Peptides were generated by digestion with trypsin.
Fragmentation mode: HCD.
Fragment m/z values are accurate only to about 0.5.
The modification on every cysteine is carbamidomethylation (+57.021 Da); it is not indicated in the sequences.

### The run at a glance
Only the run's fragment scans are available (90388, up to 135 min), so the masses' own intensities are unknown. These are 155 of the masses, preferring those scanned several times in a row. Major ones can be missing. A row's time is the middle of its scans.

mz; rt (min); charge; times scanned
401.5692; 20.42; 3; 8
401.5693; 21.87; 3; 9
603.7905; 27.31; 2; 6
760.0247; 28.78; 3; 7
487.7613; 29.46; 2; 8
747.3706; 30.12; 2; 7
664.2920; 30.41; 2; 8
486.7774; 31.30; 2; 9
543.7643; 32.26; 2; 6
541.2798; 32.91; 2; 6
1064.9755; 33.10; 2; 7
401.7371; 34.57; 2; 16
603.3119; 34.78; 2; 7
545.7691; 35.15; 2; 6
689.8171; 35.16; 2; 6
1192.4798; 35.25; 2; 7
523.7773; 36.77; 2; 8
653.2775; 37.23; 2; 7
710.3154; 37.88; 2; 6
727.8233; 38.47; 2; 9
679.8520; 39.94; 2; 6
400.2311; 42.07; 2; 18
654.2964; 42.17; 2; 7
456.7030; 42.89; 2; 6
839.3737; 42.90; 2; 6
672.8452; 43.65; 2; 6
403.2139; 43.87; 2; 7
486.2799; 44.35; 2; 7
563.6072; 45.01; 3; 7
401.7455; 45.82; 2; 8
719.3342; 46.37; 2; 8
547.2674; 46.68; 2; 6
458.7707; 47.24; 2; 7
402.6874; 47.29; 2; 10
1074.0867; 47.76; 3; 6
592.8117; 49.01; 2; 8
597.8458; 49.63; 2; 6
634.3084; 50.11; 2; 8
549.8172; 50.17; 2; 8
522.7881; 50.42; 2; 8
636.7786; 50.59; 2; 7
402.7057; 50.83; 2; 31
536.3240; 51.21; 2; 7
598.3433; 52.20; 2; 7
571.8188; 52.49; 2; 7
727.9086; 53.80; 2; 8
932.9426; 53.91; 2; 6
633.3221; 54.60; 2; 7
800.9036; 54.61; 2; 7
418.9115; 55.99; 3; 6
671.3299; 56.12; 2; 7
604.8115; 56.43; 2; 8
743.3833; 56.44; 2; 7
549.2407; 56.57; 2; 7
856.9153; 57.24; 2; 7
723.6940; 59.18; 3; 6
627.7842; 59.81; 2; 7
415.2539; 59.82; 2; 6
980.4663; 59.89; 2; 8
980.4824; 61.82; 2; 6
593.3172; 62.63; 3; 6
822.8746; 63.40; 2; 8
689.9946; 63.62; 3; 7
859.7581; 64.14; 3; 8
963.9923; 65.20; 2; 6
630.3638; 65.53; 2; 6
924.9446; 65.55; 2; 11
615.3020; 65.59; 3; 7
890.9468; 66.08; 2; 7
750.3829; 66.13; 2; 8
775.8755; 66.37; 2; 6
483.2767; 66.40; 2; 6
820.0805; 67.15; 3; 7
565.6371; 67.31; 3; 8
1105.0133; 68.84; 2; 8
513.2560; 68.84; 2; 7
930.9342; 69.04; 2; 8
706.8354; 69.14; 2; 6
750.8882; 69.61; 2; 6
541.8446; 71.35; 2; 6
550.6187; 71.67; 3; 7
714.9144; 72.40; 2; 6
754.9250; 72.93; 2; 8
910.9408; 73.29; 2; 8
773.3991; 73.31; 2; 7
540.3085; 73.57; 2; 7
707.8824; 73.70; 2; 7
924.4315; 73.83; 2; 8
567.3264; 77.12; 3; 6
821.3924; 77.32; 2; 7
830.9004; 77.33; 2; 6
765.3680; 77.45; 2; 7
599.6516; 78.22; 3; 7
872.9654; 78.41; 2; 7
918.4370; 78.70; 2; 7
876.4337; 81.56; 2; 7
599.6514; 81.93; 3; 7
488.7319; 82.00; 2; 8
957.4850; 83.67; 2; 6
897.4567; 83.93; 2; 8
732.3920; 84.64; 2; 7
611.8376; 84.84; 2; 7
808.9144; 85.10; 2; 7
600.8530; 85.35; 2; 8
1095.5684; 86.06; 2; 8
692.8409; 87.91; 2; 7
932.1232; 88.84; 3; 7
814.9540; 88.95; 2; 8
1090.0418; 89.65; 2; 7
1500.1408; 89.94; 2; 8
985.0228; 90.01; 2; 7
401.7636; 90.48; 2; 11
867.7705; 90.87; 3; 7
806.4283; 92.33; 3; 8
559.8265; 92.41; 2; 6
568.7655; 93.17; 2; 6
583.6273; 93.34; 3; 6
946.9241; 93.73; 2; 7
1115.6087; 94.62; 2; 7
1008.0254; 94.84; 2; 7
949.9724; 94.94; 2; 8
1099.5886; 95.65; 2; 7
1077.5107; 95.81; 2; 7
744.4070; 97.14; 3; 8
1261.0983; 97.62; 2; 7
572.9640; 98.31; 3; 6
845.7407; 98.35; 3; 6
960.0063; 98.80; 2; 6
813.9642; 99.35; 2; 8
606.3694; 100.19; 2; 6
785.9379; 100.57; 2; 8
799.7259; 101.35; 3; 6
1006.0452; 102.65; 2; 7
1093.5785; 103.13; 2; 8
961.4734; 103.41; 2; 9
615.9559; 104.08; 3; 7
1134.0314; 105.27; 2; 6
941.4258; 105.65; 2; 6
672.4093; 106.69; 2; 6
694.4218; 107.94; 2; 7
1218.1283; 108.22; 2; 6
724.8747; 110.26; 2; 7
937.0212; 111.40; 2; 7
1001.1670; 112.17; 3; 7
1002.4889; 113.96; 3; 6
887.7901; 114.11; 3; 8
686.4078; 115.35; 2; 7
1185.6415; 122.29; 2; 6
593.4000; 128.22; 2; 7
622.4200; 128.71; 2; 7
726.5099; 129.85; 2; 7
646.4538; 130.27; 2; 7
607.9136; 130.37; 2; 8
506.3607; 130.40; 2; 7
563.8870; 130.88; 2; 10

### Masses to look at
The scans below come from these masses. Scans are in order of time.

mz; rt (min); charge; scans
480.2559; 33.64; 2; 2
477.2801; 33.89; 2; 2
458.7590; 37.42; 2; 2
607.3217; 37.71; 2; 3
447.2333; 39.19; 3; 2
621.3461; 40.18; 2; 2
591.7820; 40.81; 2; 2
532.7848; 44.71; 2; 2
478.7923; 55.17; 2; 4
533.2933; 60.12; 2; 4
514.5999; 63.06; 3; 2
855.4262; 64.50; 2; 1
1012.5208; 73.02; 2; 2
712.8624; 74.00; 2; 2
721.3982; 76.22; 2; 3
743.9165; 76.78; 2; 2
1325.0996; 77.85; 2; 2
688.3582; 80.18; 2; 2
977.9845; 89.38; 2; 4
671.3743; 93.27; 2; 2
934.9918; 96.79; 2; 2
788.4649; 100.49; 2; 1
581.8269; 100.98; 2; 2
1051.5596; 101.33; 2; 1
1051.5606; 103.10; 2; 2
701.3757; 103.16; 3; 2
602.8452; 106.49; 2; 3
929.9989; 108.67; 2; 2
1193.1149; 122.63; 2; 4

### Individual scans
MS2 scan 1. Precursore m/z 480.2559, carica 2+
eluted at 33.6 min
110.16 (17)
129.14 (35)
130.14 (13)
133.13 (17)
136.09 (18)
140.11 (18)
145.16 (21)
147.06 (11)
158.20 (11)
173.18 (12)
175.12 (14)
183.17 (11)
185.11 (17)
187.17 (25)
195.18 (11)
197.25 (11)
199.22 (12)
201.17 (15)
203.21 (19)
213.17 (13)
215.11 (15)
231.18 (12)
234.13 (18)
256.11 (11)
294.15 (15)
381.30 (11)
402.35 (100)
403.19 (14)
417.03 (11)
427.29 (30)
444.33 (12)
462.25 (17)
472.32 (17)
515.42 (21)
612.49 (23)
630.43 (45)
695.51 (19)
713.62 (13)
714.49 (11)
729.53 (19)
Leading candidate: ETVDIPASK (prob. 99%)
Marked peaks:
- 129.14: y1-H2O
- 147.06: y1
- 203.21: a2
- 213.17: b2-H2O
- 231.18: b2
- 234.13: y2
- 402.35: y4
- 403.19: y4 13C
- 427.29: b4-H2O
- 515.42: y5
- 630.43: y6
- 729.53: y7

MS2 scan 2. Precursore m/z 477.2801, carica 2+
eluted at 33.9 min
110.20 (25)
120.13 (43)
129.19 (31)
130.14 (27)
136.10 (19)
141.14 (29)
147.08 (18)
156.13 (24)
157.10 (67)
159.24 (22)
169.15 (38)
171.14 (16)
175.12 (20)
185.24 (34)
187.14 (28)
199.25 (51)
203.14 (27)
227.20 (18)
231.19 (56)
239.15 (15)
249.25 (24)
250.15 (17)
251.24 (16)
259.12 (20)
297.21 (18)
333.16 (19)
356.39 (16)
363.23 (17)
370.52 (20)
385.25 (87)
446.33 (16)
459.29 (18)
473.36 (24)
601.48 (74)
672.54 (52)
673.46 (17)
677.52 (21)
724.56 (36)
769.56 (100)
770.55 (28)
Leading candidate: AIPAQNLAR (prob. 99%)
Marked peaks:
- 157.10: a2 or y1-H2O
- 175.12: y1
- 185.24: b2
- 385.25: y7++
- 473.36: y4
- 601.48: y5
- 672.54: y6
- 673.46: y6 13C
- 769.56: y7
- 770.55: y7 13C

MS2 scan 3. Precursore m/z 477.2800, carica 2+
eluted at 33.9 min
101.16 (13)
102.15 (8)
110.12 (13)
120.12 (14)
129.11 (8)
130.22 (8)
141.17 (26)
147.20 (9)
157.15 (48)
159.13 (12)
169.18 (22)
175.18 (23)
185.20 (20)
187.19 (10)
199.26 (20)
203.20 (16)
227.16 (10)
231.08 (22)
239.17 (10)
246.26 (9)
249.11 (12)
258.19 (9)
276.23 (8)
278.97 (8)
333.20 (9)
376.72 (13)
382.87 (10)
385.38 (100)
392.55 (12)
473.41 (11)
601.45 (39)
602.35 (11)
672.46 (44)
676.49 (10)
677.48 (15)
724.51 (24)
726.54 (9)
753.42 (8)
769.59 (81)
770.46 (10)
Same precursor as scan 2 and at about the same time. The peaks in common include that scan's b2, y1, y4, y5, y6, y7 and y7++.
Leading candidate: AIPAQNLAR (prob. 99%)
Marked peaks:
- 157.15: a2 or y1-H2O
- 175.18: y1
- 185.20: b2
- 246.26: y2
- 385.38: y7++
- 473.41: y4
- 601.45: y5
- 602.35: y5 13C
- 672.46: y6
- 769.59: y7
- 770.46: y7 13C

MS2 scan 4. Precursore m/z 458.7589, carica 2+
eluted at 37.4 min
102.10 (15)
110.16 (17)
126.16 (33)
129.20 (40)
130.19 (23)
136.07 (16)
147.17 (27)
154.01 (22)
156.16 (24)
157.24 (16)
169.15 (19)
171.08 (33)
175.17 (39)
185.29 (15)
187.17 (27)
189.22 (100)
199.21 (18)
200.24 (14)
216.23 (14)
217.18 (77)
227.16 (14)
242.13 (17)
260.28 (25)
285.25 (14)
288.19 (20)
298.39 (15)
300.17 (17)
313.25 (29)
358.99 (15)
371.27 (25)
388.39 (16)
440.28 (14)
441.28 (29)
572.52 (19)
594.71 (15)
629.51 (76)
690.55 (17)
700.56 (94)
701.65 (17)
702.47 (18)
Leading candidate: SEAGLAQLK (prob. 99%)
Marked peaks:
- 129.20: y1-H2O
- 147.17: y1
- 189.22: a2
- 199.21: b2-H2O
- 217.18: b2
- 260.28: y2
- 288.19: b3
- 371.27: y3-NH3
- 388.39: y3
- 440.28: b5-H2O
- 572.52: y5
- 629.51: y6
- 700.56: y7
- 701.65: y7 13C

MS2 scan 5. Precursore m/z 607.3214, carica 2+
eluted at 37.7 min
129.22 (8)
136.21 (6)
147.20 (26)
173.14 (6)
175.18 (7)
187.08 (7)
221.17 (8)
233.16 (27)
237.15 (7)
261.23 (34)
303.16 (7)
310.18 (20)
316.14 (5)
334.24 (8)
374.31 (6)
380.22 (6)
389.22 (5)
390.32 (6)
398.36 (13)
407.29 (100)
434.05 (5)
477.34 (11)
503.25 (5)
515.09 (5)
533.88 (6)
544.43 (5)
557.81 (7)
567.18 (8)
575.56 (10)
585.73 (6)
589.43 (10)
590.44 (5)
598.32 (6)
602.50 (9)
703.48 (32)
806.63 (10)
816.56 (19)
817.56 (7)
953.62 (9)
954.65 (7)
Leading candidate: M[Oxidation]LHLTVEQAR (prob. 99%)
Marked peaks:
- 175.18: y1
- 233.16: a2
- 261.23: b2
- 374.31: y3
- 380.22: b3-H2O
- 398.36: b3
- 477.34: y8++
- 503.25: y4
- 533.88: y9++
- 598.32: precursor-H2O++
- 602.50: y5
- 703.48: y6
- 816.56: y7
- 817.56: y7 13C
- 953.62: y8

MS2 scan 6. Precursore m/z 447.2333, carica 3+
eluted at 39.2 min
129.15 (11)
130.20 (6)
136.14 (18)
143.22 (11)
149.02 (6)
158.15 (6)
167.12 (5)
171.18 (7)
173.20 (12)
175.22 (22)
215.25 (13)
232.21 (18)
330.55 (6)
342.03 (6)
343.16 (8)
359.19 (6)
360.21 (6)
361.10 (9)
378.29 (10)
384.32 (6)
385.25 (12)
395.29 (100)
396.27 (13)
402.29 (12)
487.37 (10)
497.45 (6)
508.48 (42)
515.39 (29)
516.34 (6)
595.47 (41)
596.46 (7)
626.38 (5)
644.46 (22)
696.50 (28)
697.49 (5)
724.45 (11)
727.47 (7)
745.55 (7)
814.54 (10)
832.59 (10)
Leading candidate: KGSEIETSIYGR (prob. 99%)
Marked peaks:
- 136.14: Y immonium
- 175.22: y1
- 215.25: y2-NH3
- 232.21: y2
- 378.29: y3-NH3
- 384.32: b4-H2O
- 385.25: b4-NH3
- 395.29: y3
- 396.27: y3 13C
- 402.29: b4
- 487.37: a5
- 497.45: b5-H2O
- 508.48: y4
- 515.39: b5
- 516.34: b5 13C
- 595.47: y5
- 596.46: y5 13C
- 626.38: b6-H2O
- 644.46: b6
- 696.50: y6
- 697.49: y6 13C
- 727.47: b7-H2O
- 745.55: b7
- 814.54: b8-H2O
- 832.59: b8

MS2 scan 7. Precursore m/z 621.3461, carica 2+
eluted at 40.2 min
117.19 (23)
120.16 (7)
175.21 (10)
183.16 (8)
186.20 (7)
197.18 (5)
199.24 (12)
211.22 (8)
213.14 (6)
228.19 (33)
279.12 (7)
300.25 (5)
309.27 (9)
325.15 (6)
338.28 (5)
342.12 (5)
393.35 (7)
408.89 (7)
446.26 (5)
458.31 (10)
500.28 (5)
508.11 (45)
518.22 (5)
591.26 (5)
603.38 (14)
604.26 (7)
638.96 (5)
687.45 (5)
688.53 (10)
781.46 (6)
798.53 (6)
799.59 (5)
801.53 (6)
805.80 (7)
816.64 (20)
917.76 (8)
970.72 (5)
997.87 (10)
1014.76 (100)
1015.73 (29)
Leading candidate: VQPTQTEVALR (prob. 99%)
Marked peaks:
- 175.21: y1
- 211.22: b2-NH3
- 228.19: b2
- 325.15: b3
- 408.89: y7++
- 458.31: y4
- 508.11: y9++
- 688.53: y6
- 798.53: y7-H2O
- 816.64: y7
- 917.76: y8
- 1014.76: y9
- 1015.73: y9 13C

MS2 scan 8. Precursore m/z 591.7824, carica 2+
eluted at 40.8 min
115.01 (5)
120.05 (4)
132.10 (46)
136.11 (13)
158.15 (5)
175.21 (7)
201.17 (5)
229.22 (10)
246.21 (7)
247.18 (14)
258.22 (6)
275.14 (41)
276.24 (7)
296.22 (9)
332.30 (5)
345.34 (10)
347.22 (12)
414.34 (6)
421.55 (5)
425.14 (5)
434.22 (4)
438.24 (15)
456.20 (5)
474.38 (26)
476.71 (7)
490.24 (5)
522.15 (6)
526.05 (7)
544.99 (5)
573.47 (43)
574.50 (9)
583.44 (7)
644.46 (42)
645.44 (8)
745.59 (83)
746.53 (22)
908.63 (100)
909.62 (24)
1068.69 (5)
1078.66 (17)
Leading candidate: NCYTAVEVAR (prob. 99%)
Marked peaks:
- 136.11: Y immonium
- 158.15: y1-NH3
- 175.21: y1
- 229.22: y2-NH3
- 246.21: y2
- 247.18: a2
- 258.22: b2-NH3
- 275.14: b2
- 345.34: y3
- 438.24: b3
- 474.38: y4
- 522.15: b4-NH3
- 526.05: y9-H2O++
- 573.47: y5
- 574.50: y5 13C
- 644.46: y6
- 645.44: y6 13C
- 745.59: y7
- 746.53: y7 13C
- 908.63: y8
- 909.62: y8 13C
- 1068.69: y9

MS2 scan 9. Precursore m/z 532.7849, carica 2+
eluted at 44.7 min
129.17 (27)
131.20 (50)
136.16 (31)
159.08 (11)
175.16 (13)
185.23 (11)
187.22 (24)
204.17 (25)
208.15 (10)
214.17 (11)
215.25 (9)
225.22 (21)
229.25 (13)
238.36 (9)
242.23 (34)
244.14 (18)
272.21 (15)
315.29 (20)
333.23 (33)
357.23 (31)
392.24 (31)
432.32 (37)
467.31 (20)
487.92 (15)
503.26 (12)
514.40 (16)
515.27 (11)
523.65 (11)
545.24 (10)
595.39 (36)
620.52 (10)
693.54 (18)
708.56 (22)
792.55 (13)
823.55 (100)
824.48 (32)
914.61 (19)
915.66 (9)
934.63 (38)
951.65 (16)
Leading candidate: LQDIYVEGK (prob. 99%)
Marked peaks:
- 129.17: y1-H2O
- 136.16: Y immonium
- 187.22: y2-NH3
- 204.17: y2
- 214.17: a2
- 225.22: b2-NH3
- 242.23: b2
- 315.29: y3-H2O
- 333.23: y3
- 357.23: b3
- 432.32: y4
- 467.31: y8-H2O++
- 595.39: y5
- 708.56: y6
- 823.55: y7
- 824.48: y7 13C
- 951.65: y8

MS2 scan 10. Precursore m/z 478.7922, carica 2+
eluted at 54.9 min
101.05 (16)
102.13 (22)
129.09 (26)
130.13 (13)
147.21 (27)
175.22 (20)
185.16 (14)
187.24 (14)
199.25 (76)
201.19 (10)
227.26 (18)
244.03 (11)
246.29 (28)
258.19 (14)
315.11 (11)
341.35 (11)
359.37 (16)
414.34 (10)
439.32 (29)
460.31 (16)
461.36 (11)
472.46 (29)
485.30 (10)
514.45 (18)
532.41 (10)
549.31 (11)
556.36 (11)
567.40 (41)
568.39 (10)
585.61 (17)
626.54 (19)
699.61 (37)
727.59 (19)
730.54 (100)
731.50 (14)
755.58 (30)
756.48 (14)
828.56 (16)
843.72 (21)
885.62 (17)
Leading candidate: AGENLILVK (prob. 99%)
Marked peaks:
- 129.09: b2
- 147.21: y1
- 246.29: y2
- 258.19: b3
- 341.35: y3-H2O
- 359.37: y3
- 472.46: y4
- 485.30: b5
- 585.61: y5
- 699.61: y6
- 828.56: y7
- 885.62: y8

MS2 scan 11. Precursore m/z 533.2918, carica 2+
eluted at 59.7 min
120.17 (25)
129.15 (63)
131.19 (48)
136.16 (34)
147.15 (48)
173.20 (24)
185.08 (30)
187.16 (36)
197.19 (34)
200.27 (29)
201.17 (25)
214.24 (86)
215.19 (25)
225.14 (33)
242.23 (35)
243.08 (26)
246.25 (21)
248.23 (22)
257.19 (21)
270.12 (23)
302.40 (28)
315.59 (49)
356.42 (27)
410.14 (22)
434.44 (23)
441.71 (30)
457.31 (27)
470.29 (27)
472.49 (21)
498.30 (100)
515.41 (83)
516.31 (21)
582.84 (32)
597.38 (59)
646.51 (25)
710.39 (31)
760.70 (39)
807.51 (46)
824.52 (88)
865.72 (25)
Leading candidate: LQNIVGM[Oxidation]FK (prob. 98%)
Marked peaks:
- 120.17: F immonium
- 129.15: y1-H2O
- 147.15: y1
- 214.24: a2
- 225.14: b2-NH3
- 242.23: b2
- 498.30: y4
- 597.38: y5
- 710.39: y6
- 824.52: y7

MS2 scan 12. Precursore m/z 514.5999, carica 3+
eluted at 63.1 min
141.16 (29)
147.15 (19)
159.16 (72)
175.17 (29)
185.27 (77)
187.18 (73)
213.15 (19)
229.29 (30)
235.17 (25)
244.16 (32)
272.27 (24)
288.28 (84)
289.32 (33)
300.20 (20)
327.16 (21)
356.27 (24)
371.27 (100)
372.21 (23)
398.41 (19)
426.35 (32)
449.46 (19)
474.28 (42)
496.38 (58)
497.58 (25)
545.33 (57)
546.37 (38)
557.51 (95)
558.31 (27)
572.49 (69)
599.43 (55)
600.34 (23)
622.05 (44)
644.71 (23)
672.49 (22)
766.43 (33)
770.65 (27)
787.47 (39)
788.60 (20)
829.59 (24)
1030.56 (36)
Leading candidate: GELVLDKDQFSYK (prob. 99%)
Marked peaks:
- 147.15: y1
- 159.16: a2
- 187.18: b2
- 272.27: a3
- 300.20: b3
- 449.46: y7-H2O++
- 572.49: y9++
- 622.05: y10++
- 672.49: y5
- 787.47: y6
- 788.60: y6 13C
- 1030.56: y8

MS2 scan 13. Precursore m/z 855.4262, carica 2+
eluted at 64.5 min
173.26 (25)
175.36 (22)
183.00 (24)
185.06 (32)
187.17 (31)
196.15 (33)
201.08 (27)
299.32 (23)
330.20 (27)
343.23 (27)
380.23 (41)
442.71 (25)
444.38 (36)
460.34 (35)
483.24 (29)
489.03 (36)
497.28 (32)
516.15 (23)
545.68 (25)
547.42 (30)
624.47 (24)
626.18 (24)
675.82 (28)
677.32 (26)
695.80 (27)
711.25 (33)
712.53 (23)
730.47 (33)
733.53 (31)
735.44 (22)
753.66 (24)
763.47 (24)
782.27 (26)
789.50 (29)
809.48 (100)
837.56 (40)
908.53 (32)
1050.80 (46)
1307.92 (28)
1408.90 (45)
Leading candidate: SITTADAQISFNTAGGR (prob. 90%)
Marked peaks:
- 173.26: a2
- 175.36: y1
- 201.08: b2
- 343.23: y4-NH3
- 809.48: y8
- 1050.80: y10
- 1307.92: y13
- 1408.90: y14

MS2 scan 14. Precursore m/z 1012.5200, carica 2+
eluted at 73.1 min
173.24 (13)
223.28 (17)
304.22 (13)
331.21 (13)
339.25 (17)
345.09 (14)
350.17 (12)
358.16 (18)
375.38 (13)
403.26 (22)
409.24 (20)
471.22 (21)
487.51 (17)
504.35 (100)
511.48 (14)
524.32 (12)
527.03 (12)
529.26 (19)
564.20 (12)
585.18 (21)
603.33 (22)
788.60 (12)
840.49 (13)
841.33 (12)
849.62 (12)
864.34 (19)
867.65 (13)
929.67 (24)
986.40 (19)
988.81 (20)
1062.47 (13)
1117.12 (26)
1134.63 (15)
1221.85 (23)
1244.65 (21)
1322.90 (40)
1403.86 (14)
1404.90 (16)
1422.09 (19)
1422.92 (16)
Leading candidate: [Gln->pyro-Glu]-QAGYTVVTTSSEQGKPLFK (prob. 90%)
Marked peaks:
- 223.28: b3-NH3
- 375.38: a4
- 403.26: b4
- 487.51: y4-NH3 or b5-NH3
- 504.35: b5 or y4
- 603.33: b6
- 929.67: y8-NH3
- 1221.85: y11
- 1322.90: y12
- 1403.86: y13-H2O
- 1404.90: y13-NH3
- 1422.09: y13
- 1422.92: y13 13C

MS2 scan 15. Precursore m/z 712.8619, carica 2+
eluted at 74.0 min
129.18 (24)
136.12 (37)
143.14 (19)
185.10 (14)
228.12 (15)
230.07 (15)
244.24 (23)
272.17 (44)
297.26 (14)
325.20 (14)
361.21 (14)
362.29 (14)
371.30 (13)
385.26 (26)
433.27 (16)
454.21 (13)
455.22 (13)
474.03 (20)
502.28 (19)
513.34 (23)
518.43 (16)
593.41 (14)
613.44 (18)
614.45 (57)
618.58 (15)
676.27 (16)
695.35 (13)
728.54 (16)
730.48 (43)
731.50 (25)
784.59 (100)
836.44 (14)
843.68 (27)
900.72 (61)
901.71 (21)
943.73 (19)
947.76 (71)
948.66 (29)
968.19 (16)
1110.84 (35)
Leading candidate: AAGDYYGLTQLPR (prob. 99%)
Marked peaks:
- 136.12: Y immonium
- 143.14: b2
- 272.17: y2
- 297.26: b4-H2O
- 385.26: y3
- 513.34: y4
- 614.45: y5
- 784.59: y7
- 947.76: y8
- 948.66: y8 13C
- 1110.84: y9

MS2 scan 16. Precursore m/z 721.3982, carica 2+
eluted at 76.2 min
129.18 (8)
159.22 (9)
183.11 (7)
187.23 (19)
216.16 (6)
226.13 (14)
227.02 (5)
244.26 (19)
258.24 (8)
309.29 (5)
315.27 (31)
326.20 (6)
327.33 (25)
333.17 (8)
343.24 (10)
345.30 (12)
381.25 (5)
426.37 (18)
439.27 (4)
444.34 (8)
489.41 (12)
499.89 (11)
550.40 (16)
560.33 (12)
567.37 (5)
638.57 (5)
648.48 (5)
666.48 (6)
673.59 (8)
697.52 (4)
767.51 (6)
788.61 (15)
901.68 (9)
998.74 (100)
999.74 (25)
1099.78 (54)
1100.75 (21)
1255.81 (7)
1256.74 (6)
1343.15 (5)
Leading candidate: VSGVTPLDLAGVGEK (prob. 99%)
Marked peaks:
- 129.18: y1-H2O
- 159.22: a2
- 187.23: b2
- 216.16: a3
- 226.13: b3-H2O
- 244.26: b3
- 258.24: y2-H2O
- 315.27: a4 or y3-H2O
- 326.20: b4-NH3
- 333.17: y3
- 343.24: b4
- 426.37: b5-H2O
- 444.34: b5
- 489.41: y5
- 499.89: y10++
- 550.40: y11++
- 560.33: y6
- 673.59: y7
- 788.61: y8
- 901.68: y9
- 998.74: y10
- 999.74: y10 13C
- 1099.78: y11
- 1100.75: y11 13C
- 1255.81: y13
- 1256.74: y13 13C

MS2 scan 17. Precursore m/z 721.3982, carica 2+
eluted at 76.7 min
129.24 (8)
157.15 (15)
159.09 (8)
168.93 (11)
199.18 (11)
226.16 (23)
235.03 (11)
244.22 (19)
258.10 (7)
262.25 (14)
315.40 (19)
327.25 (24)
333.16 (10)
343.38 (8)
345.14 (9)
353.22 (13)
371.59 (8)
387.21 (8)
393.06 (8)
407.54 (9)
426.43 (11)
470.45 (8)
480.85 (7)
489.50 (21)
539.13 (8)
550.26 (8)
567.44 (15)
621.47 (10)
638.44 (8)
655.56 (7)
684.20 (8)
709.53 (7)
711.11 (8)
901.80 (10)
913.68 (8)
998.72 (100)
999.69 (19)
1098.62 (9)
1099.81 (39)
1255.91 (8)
The same precursor as scan 16. Shared peaks include scan 16's b3, b4, y3, y5, y9, y10, y11 and y13.
Leading candidate: VSGVTPLDLAGVGEK (prob. 99%)
Marked peaks:
- 129.24: y1-H2O
- 159.09: a2
- 226.16: b3-H2O
- 244.22: b3
- 315.40: a4 or y3-H2O
- 333.16: y3
- 343.38: b4
- 426.43: b5-H2O
- 489.50: y5
- 655.56: y7-H2O
- 901.80: y9
- 998.72: y10
- 999.69: y10 13C
- 1099.81: y11
- 1255.91: y13

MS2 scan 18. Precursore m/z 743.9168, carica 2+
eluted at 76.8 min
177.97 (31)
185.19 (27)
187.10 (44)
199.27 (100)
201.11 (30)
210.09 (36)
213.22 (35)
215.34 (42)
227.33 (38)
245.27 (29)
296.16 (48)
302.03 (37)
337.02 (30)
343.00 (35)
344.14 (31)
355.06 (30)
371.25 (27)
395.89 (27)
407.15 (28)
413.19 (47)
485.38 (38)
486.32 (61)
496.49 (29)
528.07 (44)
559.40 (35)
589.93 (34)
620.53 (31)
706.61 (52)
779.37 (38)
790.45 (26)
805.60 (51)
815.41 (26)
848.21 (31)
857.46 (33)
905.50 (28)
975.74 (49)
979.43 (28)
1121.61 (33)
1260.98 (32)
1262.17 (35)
Leading candidate: LIADVGLVGYPNAGK (prob. 90%)
Marked peaks:
- 199.27: a2
- 227.33: b2
- 371.25: y4-H2O
- 413.19: b4
- 486.32: y5
- 706.61: y7
- 805.60: y8
- 975.74: y10
- 1260.98: y13

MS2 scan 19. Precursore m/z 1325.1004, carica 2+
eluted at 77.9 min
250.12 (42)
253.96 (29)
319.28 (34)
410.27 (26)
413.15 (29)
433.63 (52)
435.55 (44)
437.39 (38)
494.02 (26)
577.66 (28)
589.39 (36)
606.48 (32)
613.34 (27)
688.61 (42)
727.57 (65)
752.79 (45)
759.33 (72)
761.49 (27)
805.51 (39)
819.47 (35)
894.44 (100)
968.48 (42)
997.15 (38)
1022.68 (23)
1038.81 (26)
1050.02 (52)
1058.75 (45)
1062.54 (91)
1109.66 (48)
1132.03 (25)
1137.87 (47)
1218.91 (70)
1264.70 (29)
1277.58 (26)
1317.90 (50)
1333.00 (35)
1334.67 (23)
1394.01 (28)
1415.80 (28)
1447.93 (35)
Leading candidate: AQYNLNDTSM[Oxidation]YNPVGAAAYGVNGDK (prob. 90%)
Marked peaks:
- 319.28: y3
- 433.63: y4
- 589.39: y6
- 752.79: y7
- 819.47: b7
- 894.44: y9
- 1022.68: y11
- 1137.87: b10-NH3
- 1218.91: y13
- 1317.90: b11
- 1333.00: y14

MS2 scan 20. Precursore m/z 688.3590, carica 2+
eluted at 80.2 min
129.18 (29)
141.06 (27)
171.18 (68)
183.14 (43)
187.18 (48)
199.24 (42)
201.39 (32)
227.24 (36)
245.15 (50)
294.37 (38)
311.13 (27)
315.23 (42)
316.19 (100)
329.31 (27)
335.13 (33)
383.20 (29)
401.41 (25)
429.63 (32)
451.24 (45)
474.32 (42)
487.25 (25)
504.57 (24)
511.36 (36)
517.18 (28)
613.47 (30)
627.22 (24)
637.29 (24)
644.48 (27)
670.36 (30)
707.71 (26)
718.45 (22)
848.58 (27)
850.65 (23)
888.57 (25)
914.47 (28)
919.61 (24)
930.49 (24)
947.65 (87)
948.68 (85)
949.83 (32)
Leading candidate: ADELPTVVQEFK (prob. 99%)
Marked peaks:
- 129.18: y1-H2O
- 187.18: b2
- 294.37: y2
- 316.19: b3
- 401.41: a4
- 474.32: y8++
- 850.65: y7
- 947.65: y8

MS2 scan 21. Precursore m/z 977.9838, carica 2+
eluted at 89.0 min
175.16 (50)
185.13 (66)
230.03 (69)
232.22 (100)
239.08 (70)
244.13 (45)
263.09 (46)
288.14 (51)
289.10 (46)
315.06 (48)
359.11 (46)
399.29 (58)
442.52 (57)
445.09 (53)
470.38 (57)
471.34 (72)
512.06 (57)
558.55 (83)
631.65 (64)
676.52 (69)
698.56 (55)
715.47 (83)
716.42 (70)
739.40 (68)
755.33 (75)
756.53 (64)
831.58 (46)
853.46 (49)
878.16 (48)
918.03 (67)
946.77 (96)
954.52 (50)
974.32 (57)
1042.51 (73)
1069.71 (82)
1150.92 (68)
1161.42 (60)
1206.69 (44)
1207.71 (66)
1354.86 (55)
Leading candidate: NDEQNWVVVDASGVPLGR (prob. 90%)
Marked peaks:
- 175.16: y1
- 230.03: b2
- 232.22: y2
- 359.11: b3
- 756.53: y8
- 1069.71: y11
- 1354.86: y13

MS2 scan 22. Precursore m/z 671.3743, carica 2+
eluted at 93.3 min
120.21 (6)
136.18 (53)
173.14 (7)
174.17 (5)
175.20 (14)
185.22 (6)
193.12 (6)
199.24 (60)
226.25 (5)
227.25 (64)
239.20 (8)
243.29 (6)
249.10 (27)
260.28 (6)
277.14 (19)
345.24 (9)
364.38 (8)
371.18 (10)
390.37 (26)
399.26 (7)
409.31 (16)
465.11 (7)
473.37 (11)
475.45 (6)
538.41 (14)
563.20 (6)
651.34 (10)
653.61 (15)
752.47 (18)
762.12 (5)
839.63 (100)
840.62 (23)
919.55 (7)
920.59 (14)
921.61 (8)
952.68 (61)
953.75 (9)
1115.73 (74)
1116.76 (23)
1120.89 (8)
Leading candidate: LLYLSTLEAYR (prob. 99%)
Marked peaks:
- 136.18: Y immonium
- 175.20: y1
- 199.24: a2
- 227.25: b2
- 390.37: b3
- 409.31: y3
- 475.45: a4
- 538.41: y4
- 651.34: y5
- 752.47: y6
- 839.63: y7
- 840.62: y7 13C
- 952.68: y8
- 953.75: y8 13C
- 1115.73: y9
- 1116.76: y9 13C

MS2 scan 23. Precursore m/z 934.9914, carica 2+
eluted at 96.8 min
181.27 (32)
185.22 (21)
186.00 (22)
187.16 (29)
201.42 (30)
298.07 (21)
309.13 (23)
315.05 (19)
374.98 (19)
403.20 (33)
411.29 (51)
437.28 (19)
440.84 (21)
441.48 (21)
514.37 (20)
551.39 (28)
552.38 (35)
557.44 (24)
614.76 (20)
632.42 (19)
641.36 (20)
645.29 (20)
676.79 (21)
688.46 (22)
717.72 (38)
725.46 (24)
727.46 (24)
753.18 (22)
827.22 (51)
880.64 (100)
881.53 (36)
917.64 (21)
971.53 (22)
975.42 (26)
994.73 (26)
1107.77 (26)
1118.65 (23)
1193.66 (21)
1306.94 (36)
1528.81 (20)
Leading candidate: LAGTGYLSILPVDQGVEH (prob. 80%)
Marked peaks:
- 185.22: b2
- 441.48: y4
- 551.39: y5-H2O
- 552.38: y5-NH3
- 645.29: y12-H2O++
- 676.79: b7
- 880.64: y8
- 881.53: y8 13C
- 1193.66: y11
- 1306.94: y12

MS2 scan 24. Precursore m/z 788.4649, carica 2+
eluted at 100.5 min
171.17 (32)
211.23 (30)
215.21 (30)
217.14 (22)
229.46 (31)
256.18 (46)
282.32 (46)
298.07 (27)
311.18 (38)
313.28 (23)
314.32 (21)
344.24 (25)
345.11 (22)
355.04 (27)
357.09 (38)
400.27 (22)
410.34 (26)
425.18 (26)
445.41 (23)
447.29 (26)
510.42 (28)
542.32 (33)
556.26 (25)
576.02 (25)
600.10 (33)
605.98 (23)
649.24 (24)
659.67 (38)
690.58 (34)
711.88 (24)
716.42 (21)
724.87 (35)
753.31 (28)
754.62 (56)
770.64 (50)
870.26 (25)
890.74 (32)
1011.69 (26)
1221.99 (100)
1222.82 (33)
Leading candidate: AALVPLADAVIAAGAPR (prob. 90%)
Marked peaks:
- 256.18: b3
- 355.04: b4
- 400.27: y4
- 542.32: y6
- 753.31: y16++
- 754.62: y8
- 1011.69: y11
- 1221.99: y13
- 1222.82: y13 13C

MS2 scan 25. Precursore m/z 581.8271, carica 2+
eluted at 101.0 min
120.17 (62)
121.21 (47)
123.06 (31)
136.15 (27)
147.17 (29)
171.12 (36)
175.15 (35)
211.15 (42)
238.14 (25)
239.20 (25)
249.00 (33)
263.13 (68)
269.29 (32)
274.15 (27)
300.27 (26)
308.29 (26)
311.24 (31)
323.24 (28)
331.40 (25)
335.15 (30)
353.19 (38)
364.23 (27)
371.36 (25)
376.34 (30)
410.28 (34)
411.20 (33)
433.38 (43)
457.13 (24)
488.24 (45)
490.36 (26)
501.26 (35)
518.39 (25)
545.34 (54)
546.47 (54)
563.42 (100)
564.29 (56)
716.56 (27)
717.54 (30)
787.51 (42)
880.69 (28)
Leading candidate: FDLAALVSAAGK (prob. 99%)
Marked peaks:
- 147.17: y1
- 263.13: b2
- 323.24: y7++
- 376.34: b3
- 433.38: y5
- 490.36: a5
- 518.39: b5
- 716.56: y8
- 787.51: y9

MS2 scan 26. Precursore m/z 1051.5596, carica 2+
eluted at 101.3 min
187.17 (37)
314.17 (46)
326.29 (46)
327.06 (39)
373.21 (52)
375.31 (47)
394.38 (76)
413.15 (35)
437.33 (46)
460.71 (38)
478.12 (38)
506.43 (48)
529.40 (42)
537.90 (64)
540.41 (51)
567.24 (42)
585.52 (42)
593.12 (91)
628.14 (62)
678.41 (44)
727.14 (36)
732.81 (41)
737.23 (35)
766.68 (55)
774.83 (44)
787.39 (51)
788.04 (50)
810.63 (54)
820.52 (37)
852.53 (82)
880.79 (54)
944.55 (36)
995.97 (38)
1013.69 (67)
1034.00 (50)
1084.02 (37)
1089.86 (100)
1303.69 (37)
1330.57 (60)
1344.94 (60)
Leading candidate: AVITGIEDTLGPDGAAVVFTR (prob. 60%)
Marked peaks:
- 820.52: y8
- 1013.69: b10
- 1089.86: y11
- 1303.69: y13

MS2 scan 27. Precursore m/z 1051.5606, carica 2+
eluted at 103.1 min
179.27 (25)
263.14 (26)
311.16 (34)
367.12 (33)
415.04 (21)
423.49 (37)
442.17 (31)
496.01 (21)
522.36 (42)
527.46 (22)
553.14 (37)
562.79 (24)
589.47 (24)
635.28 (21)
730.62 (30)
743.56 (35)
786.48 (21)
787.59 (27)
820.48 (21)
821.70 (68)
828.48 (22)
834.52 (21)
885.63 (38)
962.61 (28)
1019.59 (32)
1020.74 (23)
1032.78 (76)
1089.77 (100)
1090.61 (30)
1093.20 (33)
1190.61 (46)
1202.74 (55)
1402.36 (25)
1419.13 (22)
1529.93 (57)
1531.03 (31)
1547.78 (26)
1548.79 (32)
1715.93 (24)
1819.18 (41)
Leading candidate: AVITGIEDTLGPDGAAVVFTR (prob. 99%)
Marked peaks:
- 423.49: y3
- 442.17: b5
- 522.36: y4
- 527.46: a6
- 820.48: y8
- 1032.78: y10
- 1089.77: y11
- 1090.61: y11 13C
- 1202.74: y12
- 1419.13: y14
- 1547.78: y15
- 1819.18: y18

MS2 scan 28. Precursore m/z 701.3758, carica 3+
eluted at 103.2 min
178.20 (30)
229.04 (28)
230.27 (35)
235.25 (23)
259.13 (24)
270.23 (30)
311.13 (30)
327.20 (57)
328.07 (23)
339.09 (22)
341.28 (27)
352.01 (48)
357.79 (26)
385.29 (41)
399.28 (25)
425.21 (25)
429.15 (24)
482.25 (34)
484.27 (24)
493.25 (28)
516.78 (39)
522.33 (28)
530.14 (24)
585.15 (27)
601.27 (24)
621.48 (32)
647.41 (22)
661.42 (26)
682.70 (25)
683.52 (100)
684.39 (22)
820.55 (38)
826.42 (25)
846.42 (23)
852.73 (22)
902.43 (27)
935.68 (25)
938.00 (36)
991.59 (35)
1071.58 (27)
Leading candidate: AVITGIEDTLGPDGAAVVFTR (prob. 90%)
Marked peaks:
- 259.13: y2-NH3
- 385.29: b4
- 516.78: y10++
- 522.33: y4
- 621.48: y5
- 661.42: b14-H2O++
- 820.55: y8
- 935.68: y9
- 1071.58: y11-H2O

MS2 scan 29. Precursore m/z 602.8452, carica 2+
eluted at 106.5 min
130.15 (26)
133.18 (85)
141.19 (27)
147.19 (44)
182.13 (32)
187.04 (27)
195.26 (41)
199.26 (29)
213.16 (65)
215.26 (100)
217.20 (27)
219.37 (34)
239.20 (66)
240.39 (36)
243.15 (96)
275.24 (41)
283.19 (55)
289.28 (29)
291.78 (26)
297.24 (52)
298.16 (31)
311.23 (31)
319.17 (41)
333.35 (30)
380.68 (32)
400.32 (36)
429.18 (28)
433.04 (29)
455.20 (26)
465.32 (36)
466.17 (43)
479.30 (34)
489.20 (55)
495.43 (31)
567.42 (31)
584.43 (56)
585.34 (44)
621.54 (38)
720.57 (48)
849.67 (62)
Leading candidate: ELIEVVDFLK (prob. 98%)
Marked peaks:
- 130.15: y1-NH3
- 147.19: y1
- 215.26: a2
- 243.15: b2
- 311.23: y5++
- 584.43: b5
- 621.54: y5
- 720.57: y6
- 849.67: y7

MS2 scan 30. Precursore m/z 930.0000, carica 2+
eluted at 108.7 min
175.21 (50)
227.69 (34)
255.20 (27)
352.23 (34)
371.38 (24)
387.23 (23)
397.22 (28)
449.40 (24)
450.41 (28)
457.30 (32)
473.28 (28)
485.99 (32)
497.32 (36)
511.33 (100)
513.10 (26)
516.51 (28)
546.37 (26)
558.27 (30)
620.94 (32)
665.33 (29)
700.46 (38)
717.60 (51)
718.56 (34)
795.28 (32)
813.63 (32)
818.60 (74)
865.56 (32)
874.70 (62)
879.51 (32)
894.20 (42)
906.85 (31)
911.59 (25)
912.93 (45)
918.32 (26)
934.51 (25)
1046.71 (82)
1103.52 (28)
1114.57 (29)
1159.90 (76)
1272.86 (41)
Leading candidate: ELASGELIDLTPGLFQR (prob. 99%)
Marked peaks:
- 175.21: y1
- 450.41: y3
- 546.37: y4-NH3
- 700.46: b7
- 717.60: y6
- 813.63: b8
- 818.60: y7
- 865.56: y16++
- 911.59: b9-NH3
- 1046.71: y9
- 1159.90: y10
- 1272.86: y11

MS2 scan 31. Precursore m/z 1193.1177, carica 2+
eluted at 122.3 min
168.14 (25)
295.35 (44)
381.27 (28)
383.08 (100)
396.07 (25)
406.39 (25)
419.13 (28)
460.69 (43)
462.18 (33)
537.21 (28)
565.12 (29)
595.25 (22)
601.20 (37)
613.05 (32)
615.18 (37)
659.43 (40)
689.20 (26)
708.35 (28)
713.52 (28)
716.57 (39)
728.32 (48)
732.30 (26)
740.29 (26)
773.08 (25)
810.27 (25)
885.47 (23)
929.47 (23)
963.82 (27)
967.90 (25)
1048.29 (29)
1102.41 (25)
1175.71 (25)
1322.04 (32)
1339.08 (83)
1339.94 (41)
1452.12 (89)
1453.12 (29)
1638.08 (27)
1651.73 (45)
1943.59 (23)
Leading candidate: ALEGTEFADLPVEQLIQQLDR (prob. 90%)
Marked peaks:
- 601.20: b6
- 659.43: y5
- 885.47: y7
- 1339.08: y11
- 1339.94: y11 13C
- 1452.12: y12
- 1453.12: y12 13C
- 1638.08: y14

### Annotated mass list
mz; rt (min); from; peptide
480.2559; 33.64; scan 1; ETVDIPASK
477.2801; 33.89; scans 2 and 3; AIPAQNLAR
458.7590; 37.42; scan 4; SEAGLAQLK
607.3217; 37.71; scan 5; M[Oxidation]LHLTVEQAR
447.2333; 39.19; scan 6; KGSEIETSIYGR
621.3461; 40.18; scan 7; VQPTQTEVALR
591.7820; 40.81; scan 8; NCYTAVEVAR
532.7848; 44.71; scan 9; LQDIYVEGK
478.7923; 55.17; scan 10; AGENLILVK
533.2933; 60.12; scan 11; LQNIVGM[Oxidation]FK
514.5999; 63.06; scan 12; GELVLDKDQFSYK
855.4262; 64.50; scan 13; SITTADAQISFNTAGGR
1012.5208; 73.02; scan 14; [Gln->pyro-Glu]-QAGYTVVTTSSEQGKPLFK
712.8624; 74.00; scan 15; AAGDYYGLTQLPR
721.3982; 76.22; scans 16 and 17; VSGVTPLDLAGVGEK
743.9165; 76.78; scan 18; LIADVGLVGYPNAGK
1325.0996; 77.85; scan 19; AQYNLNDTSM[Oxidation]YNPVGAAAYGVNGDK
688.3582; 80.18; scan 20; ADELPTVVQEFK
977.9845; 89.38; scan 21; NDEQNWVVVDASGVPLGR
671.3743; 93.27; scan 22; LLYLSTLEAYR
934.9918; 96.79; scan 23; LAGTGYLSILPVDQGVEH (uncertain)
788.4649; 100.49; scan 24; AALVPLADAVIAAGAPR
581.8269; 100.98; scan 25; FDLAALVSAAGK
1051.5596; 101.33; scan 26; AVITGIEDTLGPDGAAVVFTR (uncertain)
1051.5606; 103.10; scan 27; AVITGIEDTLGPDGAAVVFTR
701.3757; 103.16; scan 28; AVITGIEDTLGPDGAAVVFTR
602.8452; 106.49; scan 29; ELIEVVDFLK
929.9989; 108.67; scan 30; ELASGELIDLTPGLFQR
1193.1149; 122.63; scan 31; ALEGTEFADLPVEQLIQQLDR